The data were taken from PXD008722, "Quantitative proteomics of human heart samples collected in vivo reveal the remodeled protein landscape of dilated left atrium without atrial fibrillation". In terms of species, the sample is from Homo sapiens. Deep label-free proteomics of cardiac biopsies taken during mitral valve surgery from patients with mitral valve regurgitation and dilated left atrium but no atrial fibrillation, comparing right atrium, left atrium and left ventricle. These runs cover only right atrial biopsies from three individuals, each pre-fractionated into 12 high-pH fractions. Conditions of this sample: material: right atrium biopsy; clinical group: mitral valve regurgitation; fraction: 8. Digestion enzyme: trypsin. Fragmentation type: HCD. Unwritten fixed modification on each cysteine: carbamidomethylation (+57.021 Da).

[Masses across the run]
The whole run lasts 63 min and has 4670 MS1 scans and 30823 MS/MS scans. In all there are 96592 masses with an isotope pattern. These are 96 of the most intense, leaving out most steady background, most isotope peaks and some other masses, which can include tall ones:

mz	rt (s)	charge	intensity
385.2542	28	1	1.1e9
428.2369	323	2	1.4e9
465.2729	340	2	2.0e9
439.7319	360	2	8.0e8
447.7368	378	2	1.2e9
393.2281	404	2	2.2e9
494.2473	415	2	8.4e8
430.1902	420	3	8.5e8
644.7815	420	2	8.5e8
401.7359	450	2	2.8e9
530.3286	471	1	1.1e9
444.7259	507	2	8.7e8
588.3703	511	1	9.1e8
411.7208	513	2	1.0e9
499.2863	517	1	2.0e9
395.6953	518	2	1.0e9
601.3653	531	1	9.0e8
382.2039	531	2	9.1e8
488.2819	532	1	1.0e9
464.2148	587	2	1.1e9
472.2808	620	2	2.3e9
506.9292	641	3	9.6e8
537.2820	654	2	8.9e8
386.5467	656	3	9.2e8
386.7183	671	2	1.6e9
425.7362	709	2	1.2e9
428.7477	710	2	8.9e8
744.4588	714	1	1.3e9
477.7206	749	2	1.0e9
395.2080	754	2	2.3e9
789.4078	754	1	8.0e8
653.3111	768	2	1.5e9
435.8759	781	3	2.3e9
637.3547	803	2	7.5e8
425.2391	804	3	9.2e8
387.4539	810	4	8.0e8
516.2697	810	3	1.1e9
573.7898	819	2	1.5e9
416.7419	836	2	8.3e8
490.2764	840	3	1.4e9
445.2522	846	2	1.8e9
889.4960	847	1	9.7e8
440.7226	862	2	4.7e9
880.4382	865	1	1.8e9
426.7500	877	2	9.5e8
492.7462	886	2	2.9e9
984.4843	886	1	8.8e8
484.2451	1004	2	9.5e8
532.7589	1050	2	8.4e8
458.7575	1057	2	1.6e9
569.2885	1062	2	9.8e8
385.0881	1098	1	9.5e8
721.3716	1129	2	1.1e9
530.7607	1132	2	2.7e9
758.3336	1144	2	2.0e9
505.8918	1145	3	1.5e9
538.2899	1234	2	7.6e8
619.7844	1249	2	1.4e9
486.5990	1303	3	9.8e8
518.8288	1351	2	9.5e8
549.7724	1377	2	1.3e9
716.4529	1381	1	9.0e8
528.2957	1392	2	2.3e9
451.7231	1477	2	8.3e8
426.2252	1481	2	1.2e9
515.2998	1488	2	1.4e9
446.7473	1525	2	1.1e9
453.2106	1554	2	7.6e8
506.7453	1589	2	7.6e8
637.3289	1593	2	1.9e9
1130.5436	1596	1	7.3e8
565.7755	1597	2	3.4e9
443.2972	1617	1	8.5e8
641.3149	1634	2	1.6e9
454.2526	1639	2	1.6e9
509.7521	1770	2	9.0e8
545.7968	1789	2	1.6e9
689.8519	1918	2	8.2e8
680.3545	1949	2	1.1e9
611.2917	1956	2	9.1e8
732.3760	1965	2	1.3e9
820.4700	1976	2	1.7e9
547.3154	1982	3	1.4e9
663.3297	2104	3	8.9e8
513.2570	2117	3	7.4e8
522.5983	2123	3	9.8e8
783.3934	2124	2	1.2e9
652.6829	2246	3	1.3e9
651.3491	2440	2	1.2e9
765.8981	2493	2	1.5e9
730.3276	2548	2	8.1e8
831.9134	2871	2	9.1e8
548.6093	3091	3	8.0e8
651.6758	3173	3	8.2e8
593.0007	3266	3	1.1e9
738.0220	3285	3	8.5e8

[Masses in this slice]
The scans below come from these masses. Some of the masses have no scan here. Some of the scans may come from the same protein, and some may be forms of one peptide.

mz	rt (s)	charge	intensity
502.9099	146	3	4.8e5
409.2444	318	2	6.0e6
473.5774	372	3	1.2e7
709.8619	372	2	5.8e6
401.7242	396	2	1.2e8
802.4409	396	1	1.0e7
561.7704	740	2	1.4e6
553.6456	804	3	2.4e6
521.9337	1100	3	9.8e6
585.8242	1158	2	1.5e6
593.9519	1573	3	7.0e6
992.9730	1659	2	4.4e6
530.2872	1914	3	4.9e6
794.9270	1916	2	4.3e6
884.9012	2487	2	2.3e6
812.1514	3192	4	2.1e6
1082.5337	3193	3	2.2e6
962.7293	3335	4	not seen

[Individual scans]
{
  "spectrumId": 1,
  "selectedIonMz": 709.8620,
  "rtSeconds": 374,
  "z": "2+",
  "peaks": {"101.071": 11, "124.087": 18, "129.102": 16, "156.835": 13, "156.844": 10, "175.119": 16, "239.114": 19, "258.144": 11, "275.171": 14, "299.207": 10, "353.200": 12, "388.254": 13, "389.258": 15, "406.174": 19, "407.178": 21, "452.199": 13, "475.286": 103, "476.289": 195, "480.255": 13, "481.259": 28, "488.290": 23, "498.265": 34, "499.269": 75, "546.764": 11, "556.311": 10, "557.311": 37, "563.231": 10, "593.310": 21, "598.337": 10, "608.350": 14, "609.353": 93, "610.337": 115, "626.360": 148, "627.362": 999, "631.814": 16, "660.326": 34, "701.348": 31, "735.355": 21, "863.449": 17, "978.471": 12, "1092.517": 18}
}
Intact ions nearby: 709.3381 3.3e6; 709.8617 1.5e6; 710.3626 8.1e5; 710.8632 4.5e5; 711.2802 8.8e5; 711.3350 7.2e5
Best candidate: VGGLNDKNCTGKR 90%
From: NAD(P)H oxidoreductase RTN4IP1, mitochondrial (RTN4IP1, Q8WWV3)
Fragment assignments: 129.102 = a2; 175.119 = y1; 546.764 = y9^2; 631.814 = y11^2; 660.326 = y12^2; 701.348 = precursor-NH3^2; 735.355 = y6; 863.449 = y7; 978.471 = y8; 1092.517 = y9

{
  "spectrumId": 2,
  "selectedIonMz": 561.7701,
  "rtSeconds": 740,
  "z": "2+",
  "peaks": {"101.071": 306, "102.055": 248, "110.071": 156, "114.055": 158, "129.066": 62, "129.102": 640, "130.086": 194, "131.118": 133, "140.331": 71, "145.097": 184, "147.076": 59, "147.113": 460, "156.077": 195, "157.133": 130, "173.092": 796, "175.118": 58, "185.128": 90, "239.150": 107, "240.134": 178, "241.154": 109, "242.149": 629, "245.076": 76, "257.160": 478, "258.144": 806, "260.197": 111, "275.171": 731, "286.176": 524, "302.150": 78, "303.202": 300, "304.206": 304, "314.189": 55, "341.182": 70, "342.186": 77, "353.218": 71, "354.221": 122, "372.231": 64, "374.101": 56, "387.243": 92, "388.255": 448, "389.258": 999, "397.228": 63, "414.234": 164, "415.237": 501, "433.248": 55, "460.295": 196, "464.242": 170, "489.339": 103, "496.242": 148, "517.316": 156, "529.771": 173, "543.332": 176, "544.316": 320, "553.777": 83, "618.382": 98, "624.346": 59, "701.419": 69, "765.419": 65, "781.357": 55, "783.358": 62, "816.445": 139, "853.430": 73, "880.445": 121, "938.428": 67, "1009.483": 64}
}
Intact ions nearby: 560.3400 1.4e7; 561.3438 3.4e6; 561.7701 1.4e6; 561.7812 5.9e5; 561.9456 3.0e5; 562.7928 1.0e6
Best candidate: [Acetyl]-AEDM[Oxidation]ETKIK 90%
From: Cytochrome c oxidase subunit 6B1 (COX6B1, P14854)
Fragment assignments: 102.055 = Imm-E; 114.055 = b1; 129.102 = y1-H2O; 130.086 = y1-NH3; 147.113 = y1; 260.197 = y2; 489.339 = y4; 496.242 = y8-H2O^2; 529.771 = precursor-CH4SO^2; 618.382 = y5; 701.419 = y6-CH4SO; 765.419 = y6; 816.445 = y7-CH4SO; 880.445 = y7; 1009.483 = y8

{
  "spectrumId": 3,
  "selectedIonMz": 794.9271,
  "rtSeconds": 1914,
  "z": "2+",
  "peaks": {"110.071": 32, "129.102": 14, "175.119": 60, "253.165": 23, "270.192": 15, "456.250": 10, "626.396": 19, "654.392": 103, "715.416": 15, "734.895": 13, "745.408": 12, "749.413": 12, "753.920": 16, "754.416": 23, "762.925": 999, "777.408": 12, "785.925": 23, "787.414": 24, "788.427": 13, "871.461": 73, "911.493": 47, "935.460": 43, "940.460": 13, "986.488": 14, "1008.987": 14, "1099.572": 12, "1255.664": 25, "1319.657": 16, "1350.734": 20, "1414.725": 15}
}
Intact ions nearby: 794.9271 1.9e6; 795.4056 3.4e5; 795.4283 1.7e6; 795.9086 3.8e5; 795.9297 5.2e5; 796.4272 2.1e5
Best candidate: IRGVIDM[Oxidation]GNSLIER 90%
From: Spectrin alpha chain, non-erythrocytic 1 (SPTAN1, Q13813)
Fragment assignments: 175.119 = y1; 253.165 = b2-NH3; 270.192 = b2; 626.396 = a6; 654.392 = b6; 762.925 = precursor-CH4SO^2; 785.925 = precursor-H2O^2; 788.427 = y7; 871.461 = y8-CH4SO; 935.460 = y8; 986.488 = y9-CH4SO; 1099.572 = y10-CH4SO; 1255.664 = y12-CH4SO; 1319.657 = y12; 1350.734 = b13-CH4SO; 1414.725 = b13

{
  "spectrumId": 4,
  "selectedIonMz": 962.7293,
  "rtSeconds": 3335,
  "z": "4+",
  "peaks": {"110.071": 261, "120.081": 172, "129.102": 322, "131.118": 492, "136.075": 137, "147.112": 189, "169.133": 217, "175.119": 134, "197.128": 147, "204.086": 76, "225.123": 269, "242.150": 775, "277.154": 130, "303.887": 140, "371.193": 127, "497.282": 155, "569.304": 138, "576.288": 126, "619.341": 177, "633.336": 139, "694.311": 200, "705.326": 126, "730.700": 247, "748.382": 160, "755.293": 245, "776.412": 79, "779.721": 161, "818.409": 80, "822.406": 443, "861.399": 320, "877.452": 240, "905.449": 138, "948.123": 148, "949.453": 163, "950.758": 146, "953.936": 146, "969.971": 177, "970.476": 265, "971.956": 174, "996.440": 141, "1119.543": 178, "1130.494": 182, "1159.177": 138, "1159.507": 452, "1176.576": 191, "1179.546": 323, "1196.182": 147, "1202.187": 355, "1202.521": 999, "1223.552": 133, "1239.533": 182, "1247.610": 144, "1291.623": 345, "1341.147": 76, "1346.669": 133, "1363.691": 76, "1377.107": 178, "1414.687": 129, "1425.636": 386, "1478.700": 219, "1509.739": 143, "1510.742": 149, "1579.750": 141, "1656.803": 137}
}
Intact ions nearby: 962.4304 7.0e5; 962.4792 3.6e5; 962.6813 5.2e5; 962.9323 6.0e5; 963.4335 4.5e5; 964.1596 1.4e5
Best candidate: ERSASYKPVFVTEITDDLHFYVQDVETGTQLEK as its M+3 isotope 90%
From: Staphylococcal nuclease domain-containing protein 1 (SND1, Q7KZF4)
Fragment assignments: 110.071 = Imm-H; 120.081 = Imm-F; 129.102 = y1-H2O; 136.075 = Imm-Y; 147.112 = y1; 694.311 = b6; 776.412 = y7; 822.406 = b7; 905.449 = y8; 969.971 = b17^2; 970.476 = b17^2 iso1; 1119.543 = y10; 1247.610 = y11; 1346.669 = y12; 1363.691 = b23^2; 1509.739 = y13; 1510.742 = y13 iso1; 1656.803 = y14

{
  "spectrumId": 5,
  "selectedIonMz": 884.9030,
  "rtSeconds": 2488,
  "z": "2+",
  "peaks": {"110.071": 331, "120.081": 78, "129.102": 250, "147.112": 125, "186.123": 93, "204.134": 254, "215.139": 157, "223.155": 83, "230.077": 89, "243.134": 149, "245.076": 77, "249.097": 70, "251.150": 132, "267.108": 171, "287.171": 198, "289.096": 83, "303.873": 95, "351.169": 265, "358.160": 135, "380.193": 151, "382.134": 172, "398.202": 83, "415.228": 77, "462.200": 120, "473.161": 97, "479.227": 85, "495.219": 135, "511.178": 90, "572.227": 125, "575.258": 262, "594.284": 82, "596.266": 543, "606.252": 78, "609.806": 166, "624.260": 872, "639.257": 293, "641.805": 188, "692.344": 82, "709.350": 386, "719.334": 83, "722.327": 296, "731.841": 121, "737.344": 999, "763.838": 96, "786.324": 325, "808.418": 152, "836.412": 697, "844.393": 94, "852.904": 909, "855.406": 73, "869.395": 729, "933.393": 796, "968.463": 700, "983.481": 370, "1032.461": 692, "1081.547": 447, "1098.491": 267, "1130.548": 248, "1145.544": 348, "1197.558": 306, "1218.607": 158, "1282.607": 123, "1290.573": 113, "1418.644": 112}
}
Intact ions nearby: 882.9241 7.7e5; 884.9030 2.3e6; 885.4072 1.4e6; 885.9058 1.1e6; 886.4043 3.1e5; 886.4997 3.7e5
Best candidate: LEDEHLVFFCQM[Oxidation]GK 99%
From: Thiosulfate:glutathione sulfurtransferase (TSTD1, Q8NFU3)
Fragment assignments: 110.071 = Imm-H; 120.081 = Imm-F; 129.102 = y1-H2O; 147.112 = y1; 186.123 = y2-H2O; 204.134 = y2; 215.139 = a2; 223.155 = internal-HL-CO; 243.134 = b2; 245.076 = internal-ED; 249.097 = internal-EH-H2O; 251.150 = internal-HL; 267.108 = internal-EH; 287.171 = y3-CH4SO; 289.096 = internal-CQ; 351.169 = y3; 358.160 = b3; 380.193 = internal-EHL; 382.134 = internal-DEH; 415.228 = y4-CH4SO; 462.200 = y4-NH3; 479.227 = y4; 495.219 = internal-DEHL; 511.178 = internal-EDEH; 575.258 = y5-CH4SO; 596.266 = a5; 606.252 = b5-H2O; 609.806 = y10-CH4SO^2; 624.260 = b5; 639.257 = y5; 641.805 = y10^2; 709.350 = a6; 719.334 = b6-H2O; 722.327 = y6-CH4SO; 731.841 = y12-CH4SO^2; 737.344 = b6; 763.838 = y12^2; 786.324 = y6; 808.418 = a7; 836.412 = b7; 852.904 = precursor-CH4SO^2; 869.395 = y7-CH4SO; 933.393 = y7; 968.463 = y8-CH4SO; 983.481 = b8; 1032.461 = y8; 1081.547 = y9-CH4SO; 1130.548 = b9; 1145.544 = y9; 1218.607 = y10-CH4SO; 1282.607 = y10; 1290.573 = b10; 1418.644 = b11

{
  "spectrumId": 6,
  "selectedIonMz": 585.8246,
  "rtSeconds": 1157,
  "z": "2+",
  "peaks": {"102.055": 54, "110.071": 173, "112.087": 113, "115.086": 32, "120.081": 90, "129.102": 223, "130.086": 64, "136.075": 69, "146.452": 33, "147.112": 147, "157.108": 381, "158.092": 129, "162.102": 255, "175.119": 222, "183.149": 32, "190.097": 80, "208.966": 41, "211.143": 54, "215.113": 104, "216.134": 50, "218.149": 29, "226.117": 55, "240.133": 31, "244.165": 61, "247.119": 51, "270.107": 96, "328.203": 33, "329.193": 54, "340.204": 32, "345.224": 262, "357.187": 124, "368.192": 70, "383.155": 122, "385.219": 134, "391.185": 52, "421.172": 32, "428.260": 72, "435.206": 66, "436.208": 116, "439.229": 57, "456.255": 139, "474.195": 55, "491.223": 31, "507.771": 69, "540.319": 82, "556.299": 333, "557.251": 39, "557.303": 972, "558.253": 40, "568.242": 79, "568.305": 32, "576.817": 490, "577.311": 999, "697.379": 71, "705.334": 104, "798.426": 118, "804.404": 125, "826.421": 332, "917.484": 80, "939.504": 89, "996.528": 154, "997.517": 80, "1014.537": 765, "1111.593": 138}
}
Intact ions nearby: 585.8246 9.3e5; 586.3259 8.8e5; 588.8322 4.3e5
Best candidate: RPIVACELGR 99%
From: Replication termination factor 2 (RTF2, Q9BY42)
Fragment assignments: 102.055 = Imm-E; 112.087 = Imm-R-NH3; 157.108 = y1-H2O; 158.092 = y1-NH3; 175.119 = y1; 183.149 = internal-PI-CO; 211.143 = internal-PI; 215.113 = y2-NH3; 345.224 = y3; 456.255 = y4-H2O; 507.771 = y9^2; 576.817 = precursor-H2O^2; 577.311 = precursor-NH3^2; 697.379 = b6; 705.334 = y6; 798.426 = a7; 804.404 = y7; 826.421 = b7; 917.484 = y8; 939.504 = b8; 996.528 = b9; 997.517 = y9-NH3; 1014.537 = y9

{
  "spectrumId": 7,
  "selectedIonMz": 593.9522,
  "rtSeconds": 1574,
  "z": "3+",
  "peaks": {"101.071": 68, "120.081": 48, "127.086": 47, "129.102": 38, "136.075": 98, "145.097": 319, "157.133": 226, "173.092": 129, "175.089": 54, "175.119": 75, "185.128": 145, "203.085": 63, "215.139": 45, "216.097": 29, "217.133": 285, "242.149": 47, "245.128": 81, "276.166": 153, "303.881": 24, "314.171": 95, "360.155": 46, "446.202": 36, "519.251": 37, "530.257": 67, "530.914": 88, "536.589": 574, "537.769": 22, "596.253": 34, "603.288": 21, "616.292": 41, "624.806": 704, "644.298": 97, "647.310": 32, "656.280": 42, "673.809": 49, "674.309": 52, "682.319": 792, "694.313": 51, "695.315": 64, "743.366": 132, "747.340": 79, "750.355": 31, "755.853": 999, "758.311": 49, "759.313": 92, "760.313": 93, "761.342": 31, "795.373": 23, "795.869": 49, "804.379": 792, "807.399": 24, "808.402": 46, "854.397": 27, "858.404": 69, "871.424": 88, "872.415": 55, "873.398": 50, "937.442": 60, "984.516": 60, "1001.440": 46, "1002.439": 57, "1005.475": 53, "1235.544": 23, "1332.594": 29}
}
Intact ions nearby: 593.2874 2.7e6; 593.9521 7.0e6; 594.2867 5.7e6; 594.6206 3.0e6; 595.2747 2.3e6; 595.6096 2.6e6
Best candidate: TAPFDSRFPNQNQ[Deamidated]TR 60%; alternatively TAPFDSRFPNQN[Deamidated]QTR 35%
From: Cytochrome c oxidase subunit 6B1 (COX6B1, P14854)
Fragment assignments (best match): 101.071 = Imm-Q; 120.081 = Imm-F; 145.097 = a2; 173.092 = b2; 175.119 = y1; 217.133 = internal-PF-CO; 242.149 = a3; 245.128 = internal-PF; 276.166 = y2; 360.155 = internal-PFD; 519.251 = y4; 536.589 = y13^3; 603.288 = internal-PFDSR; 616.292 = y10-NH3^2; 624.806 = y10^2; 647.310 = y5; 673.809 = y11-NH3^2; 674.309 = y11-NH3^2 iso1; 682.319 = y11^2; 747.340 = y12-NH3^2; 750.355 = internal-PFDSRF; 755.853 = y12^2; 795.373 = y13-H2O^2; 795.869 = y13-NH3^2; 804.379 = y13^2; 858.404 = y7; 1005.475 = y8

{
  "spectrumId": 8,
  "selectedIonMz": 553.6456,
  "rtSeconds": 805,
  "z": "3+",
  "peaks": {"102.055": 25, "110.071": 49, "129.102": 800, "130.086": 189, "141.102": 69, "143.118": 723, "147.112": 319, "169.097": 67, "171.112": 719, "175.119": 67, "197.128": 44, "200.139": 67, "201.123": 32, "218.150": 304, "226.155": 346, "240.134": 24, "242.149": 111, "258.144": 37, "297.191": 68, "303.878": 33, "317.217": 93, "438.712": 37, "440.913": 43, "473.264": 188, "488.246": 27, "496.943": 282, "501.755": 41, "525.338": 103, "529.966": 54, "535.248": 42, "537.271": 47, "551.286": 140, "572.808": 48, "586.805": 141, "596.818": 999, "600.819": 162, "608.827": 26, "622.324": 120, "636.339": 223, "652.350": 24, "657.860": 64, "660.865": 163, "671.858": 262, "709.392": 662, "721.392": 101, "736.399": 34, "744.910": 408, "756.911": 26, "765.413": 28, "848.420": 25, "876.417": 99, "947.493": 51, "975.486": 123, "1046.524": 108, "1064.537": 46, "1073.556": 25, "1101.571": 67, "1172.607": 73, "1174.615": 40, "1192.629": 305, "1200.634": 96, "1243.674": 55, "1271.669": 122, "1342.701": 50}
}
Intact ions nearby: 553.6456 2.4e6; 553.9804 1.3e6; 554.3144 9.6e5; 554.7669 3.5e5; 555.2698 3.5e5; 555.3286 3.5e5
Best candidate: AVAPKPSSRGEYVVAK 99%
From: NADH dehydrogenase [ubiquinone] iron-sulfur protein 7, mitochondrial (NDUFS7, O75251)
Fragment assignments: 102.055 = Imm-E; 129.102 = y1-H2O; 130.086 = y1-NH3; 141.102 = internal-AP-CO; 143.118 = a2; 147.112 = y1; 169.097 = internal-AP; 171.112 = b2; 200.139 = y2-H2O; 201.123 = y2-NH3; 218.150 = y2; 226.155 = internal-PK; 242.149 = b3; 297.191 = internal-APK; 317.217 = y3; 473.264 = y13^3; 496.943 = y14^3; 529.966 = y15^3; 596.818 = y11^2; 622.324 = b12^2; 652.350 = y12-NH3^2; 660.865 = y12^2; 671.858 = b13^2; 709.392 = y13^2; 721.392 = b14^2; 736.399 = y14-NH3^2; 744.910 = y14^2; 756.911 = b15^2; 765.413 = y7; 1174.615 = y11-H2O; 1192.629 = y11; 1342.701 = b13

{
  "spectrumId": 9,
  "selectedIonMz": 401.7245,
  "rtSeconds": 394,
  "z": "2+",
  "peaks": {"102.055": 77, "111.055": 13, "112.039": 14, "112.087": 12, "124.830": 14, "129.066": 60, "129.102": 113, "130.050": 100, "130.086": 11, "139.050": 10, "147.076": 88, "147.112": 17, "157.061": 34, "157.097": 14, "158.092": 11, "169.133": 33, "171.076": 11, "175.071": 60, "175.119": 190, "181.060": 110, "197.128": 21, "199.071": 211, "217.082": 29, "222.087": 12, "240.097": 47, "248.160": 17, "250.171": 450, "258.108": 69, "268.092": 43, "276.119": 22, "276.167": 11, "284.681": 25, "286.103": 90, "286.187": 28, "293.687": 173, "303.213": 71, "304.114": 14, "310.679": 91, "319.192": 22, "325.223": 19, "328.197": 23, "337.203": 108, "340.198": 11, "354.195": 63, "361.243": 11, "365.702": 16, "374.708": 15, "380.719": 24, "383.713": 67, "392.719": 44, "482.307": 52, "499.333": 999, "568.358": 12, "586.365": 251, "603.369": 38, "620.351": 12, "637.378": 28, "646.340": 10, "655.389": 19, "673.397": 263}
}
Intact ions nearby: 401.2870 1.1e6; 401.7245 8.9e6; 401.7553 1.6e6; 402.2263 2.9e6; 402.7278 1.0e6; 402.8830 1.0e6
Best candidate: [Acetyl]-SSSPVKR 98%
From: Transaldolase (TALDO1, P37837)
Fragment assignments: 102.055 = a1; 112.087 = Imm-R-NH3; 130.050 = b1; 147.076 = internal-SS-CO; 157.061 = internal-SS-H2O; 158.092 = y1-NH3; 169.133 = internal-PV-CO; 175.071 = internal-SS; 175.119 = y1; 197.128 = internal-PV; 199.071 = b2-H2O; 217.082 = b2; 250.171 = y4^2; 276.119 = a3; 284.681 = y5-H2O^2; 286.103 = b3-H2O; 286.187 = y2-NH3; 293.687 = y5^2; 303.213 = y2; 304.114 = b3; 325.223 = internal-PVK; 328.197 = y6-H2O^2; 337.203 = y6^2; 392.719 = precursor-H2O^2; 482.307 = y4-NH3; 499.333 = y4; 568.358 = y5-H2O; 586.365 = y5; 655.389 = y6-H2O; 673.397 = y6

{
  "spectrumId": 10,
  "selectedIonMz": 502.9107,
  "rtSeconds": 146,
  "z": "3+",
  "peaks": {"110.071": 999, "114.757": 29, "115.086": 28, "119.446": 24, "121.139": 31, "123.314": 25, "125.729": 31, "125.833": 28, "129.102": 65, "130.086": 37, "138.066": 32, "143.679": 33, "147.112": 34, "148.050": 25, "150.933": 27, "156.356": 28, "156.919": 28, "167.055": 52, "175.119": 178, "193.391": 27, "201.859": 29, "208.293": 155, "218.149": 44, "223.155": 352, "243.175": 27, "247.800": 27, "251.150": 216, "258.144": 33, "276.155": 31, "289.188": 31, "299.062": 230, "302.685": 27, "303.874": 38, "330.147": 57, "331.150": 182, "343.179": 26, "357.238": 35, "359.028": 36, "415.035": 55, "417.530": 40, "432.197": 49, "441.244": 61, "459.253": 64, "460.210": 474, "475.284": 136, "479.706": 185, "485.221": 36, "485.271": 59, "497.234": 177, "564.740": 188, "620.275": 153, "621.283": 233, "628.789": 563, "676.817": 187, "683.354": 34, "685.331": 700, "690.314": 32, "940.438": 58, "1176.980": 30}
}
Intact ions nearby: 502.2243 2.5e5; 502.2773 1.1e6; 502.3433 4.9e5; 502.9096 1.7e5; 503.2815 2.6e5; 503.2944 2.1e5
Best candidate: HLCRPCHNREK 99%
From: LIM and senescent cell antigen-like-containing domain protein 1 (LIMS1, P48059) (or a close relative)
Fragment assignments: 110.071 = Imm-H; 129.102 = y1-H2O; 130.086 = y1-NH3; 147.112 = y1; 223.155 = a2; 251.150 = b2; 258.144 = y2-H2O; 276.155 = y2; 497.234 = precursor-NH3^3; 620.275 = y9-NH3^2; 628.789 = y9^2; 676.817 = y10-NH3^2; 683.354 = y5; 685.331 = y10^2; 940.438 = y7

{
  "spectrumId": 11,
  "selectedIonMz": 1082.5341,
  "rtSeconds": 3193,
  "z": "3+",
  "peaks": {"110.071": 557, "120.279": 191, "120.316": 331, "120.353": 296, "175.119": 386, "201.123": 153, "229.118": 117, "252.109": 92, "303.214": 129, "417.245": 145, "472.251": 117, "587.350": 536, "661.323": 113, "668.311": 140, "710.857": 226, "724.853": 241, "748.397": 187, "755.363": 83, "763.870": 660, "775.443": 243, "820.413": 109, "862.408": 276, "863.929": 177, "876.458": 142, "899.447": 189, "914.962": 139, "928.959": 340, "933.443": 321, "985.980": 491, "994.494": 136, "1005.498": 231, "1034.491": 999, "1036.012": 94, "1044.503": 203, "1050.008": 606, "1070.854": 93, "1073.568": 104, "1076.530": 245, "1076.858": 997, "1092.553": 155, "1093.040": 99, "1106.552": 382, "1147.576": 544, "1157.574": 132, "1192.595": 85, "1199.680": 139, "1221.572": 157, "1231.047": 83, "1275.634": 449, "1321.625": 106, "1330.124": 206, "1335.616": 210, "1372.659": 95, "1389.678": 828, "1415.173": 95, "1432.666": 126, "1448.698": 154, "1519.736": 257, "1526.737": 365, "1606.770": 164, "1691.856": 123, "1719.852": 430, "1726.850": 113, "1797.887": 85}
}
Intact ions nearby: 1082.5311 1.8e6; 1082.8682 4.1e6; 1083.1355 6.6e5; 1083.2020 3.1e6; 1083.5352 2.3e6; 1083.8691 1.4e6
Best candidate: SIRDYIQESENIASLHNQITACDAVLER 99%
From: Vacuolar protein sorting-associated protein 52 homolog (VPS52, Q8N1B4)
Fragment assignments: 110.071 = Imm-H; 175.119 = y1; 201.123 = b2; 252.109 = internal-HN; 417.245 = y3; 472.251 = b4; 587.350 = y5; 668.311 = b11^2; 724.853 = b12^2; 748.397 = b6; 755.363 = y13-NH3^2; 763.870 = y13^2; 820.413 = y14^2; 862.408 = y7; 863.929 = y15^2; 876.458 = b7; 899.447 = y16^2; 928.959 = b16^2; 933.443 = y8; 985.980 = b17^2; 1005.498 = b8; 1034.491 = y9; 1050.008 = b18^2; 1076.530 = precursor-H2O^3; 1076.858 = precursor-NH3^3; 1106.552 = b19^2; 1147.576 = y10; 1192.595 = b21^2; 1221.572 = b10; 1275.634 = y11; 1330.124 = b23^2; 1335.616 = b11; 1372.659 = y12-NH3; 1389.678 = y12; 1415.173 = b25^2; 1448.698 = b12; 1519.736 = b13; 1526.737 = y13; 1606.770 = b14; 1691.856 = a15; 1719.852 = b15; 1726.850 = y15; 1797.887 = y16

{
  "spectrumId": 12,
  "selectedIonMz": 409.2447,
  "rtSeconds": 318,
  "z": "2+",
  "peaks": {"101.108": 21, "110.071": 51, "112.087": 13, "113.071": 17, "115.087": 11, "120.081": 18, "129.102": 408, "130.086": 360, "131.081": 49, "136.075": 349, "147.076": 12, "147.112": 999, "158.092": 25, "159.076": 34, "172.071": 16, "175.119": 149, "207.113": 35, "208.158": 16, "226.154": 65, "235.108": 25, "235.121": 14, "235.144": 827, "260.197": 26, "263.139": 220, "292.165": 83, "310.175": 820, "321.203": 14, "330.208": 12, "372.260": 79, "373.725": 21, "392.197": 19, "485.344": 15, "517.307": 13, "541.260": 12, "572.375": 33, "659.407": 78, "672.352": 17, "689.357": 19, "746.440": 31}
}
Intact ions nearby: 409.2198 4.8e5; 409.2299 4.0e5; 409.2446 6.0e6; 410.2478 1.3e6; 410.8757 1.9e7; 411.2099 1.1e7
Best candidate: ASSSLPKK 85%; alternatively something unlisted 15%
From: Leydig cell tumor 10 kDa protein homolog (C19orf53, Q9UNZ5)
Fragment assignments: 101.108 = Imm-K; 129.102 = y1-H2O; 130.086 = y1-NH3; 131.081 = a2; 147.112 = y1; 159.076 = b2; 321.203 = y6-H2O^2; 330.208 = y6^2; 372.260 = y3; 373.725 = y7^2; 485.344 = y4; 572.375 = y5; 659.407 = y6; 746.440 = y7

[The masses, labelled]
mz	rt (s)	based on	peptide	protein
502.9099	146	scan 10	HLCRPCHNREK	LIMS1 (or a close relative)
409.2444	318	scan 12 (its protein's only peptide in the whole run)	ASSSLPKK	C19orf53 (rests on one peptide)
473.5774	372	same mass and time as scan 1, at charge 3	VGGLNDKNCTGKR	RTN4IP1
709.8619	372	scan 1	VGGLNDKNCTGKR	RTN4IP1
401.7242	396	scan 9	[Acetyl]-SSSPVKR	TALDO1
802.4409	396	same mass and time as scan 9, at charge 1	[Acetyl]-SSSPVKR	TALDO1
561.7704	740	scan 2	[Acetyl]-AEDM[Oxidation]ETKIK	COX6B1
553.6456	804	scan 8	AVAPKPSSRGEYVVAK	NDUFS7
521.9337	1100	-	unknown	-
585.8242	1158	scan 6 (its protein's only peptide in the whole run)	RPIVACELGR	RTF2 (rests on one peptide)
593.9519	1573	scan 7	TAPFDSRFPNQNQ[Deamidated]TR (site uncertain)	COX6B1
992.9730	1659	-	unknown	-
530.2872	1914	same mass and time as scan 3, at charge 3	IRGVIDM[Oxidation]GNSLIER	SPTAN1
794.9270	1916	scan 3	IRGVIDM[Oxidation]GNSLIER	SPTAN1
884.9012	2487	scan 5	LEDEHLVFFCQM[Oxidation]GK	TSTD1
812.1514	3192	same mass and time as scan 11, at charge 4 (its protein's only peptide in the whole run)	SIRDYIQESENIASLHNQITACDAVLER	VPS52 (rests on one peptide)
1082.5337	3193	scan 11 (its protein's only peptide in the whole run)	SIRDYIQESENIASLHNQITACDAVLER	VPS52 (rests on one peptide)
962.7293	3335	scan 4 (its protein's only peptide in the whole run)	ERSASYKPVFVTEITDDLHFYVQDVETGTQLEK as its M+3 isotope	SND1 (rests on one peptide)

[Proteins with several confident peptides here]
- Scans 2 and 7: 2 peptides of Cytochrome c oxidase subunit 6B1 (COX6B1, P14854). These scans cover residues 2-10 and 14-28 of its 86 residues.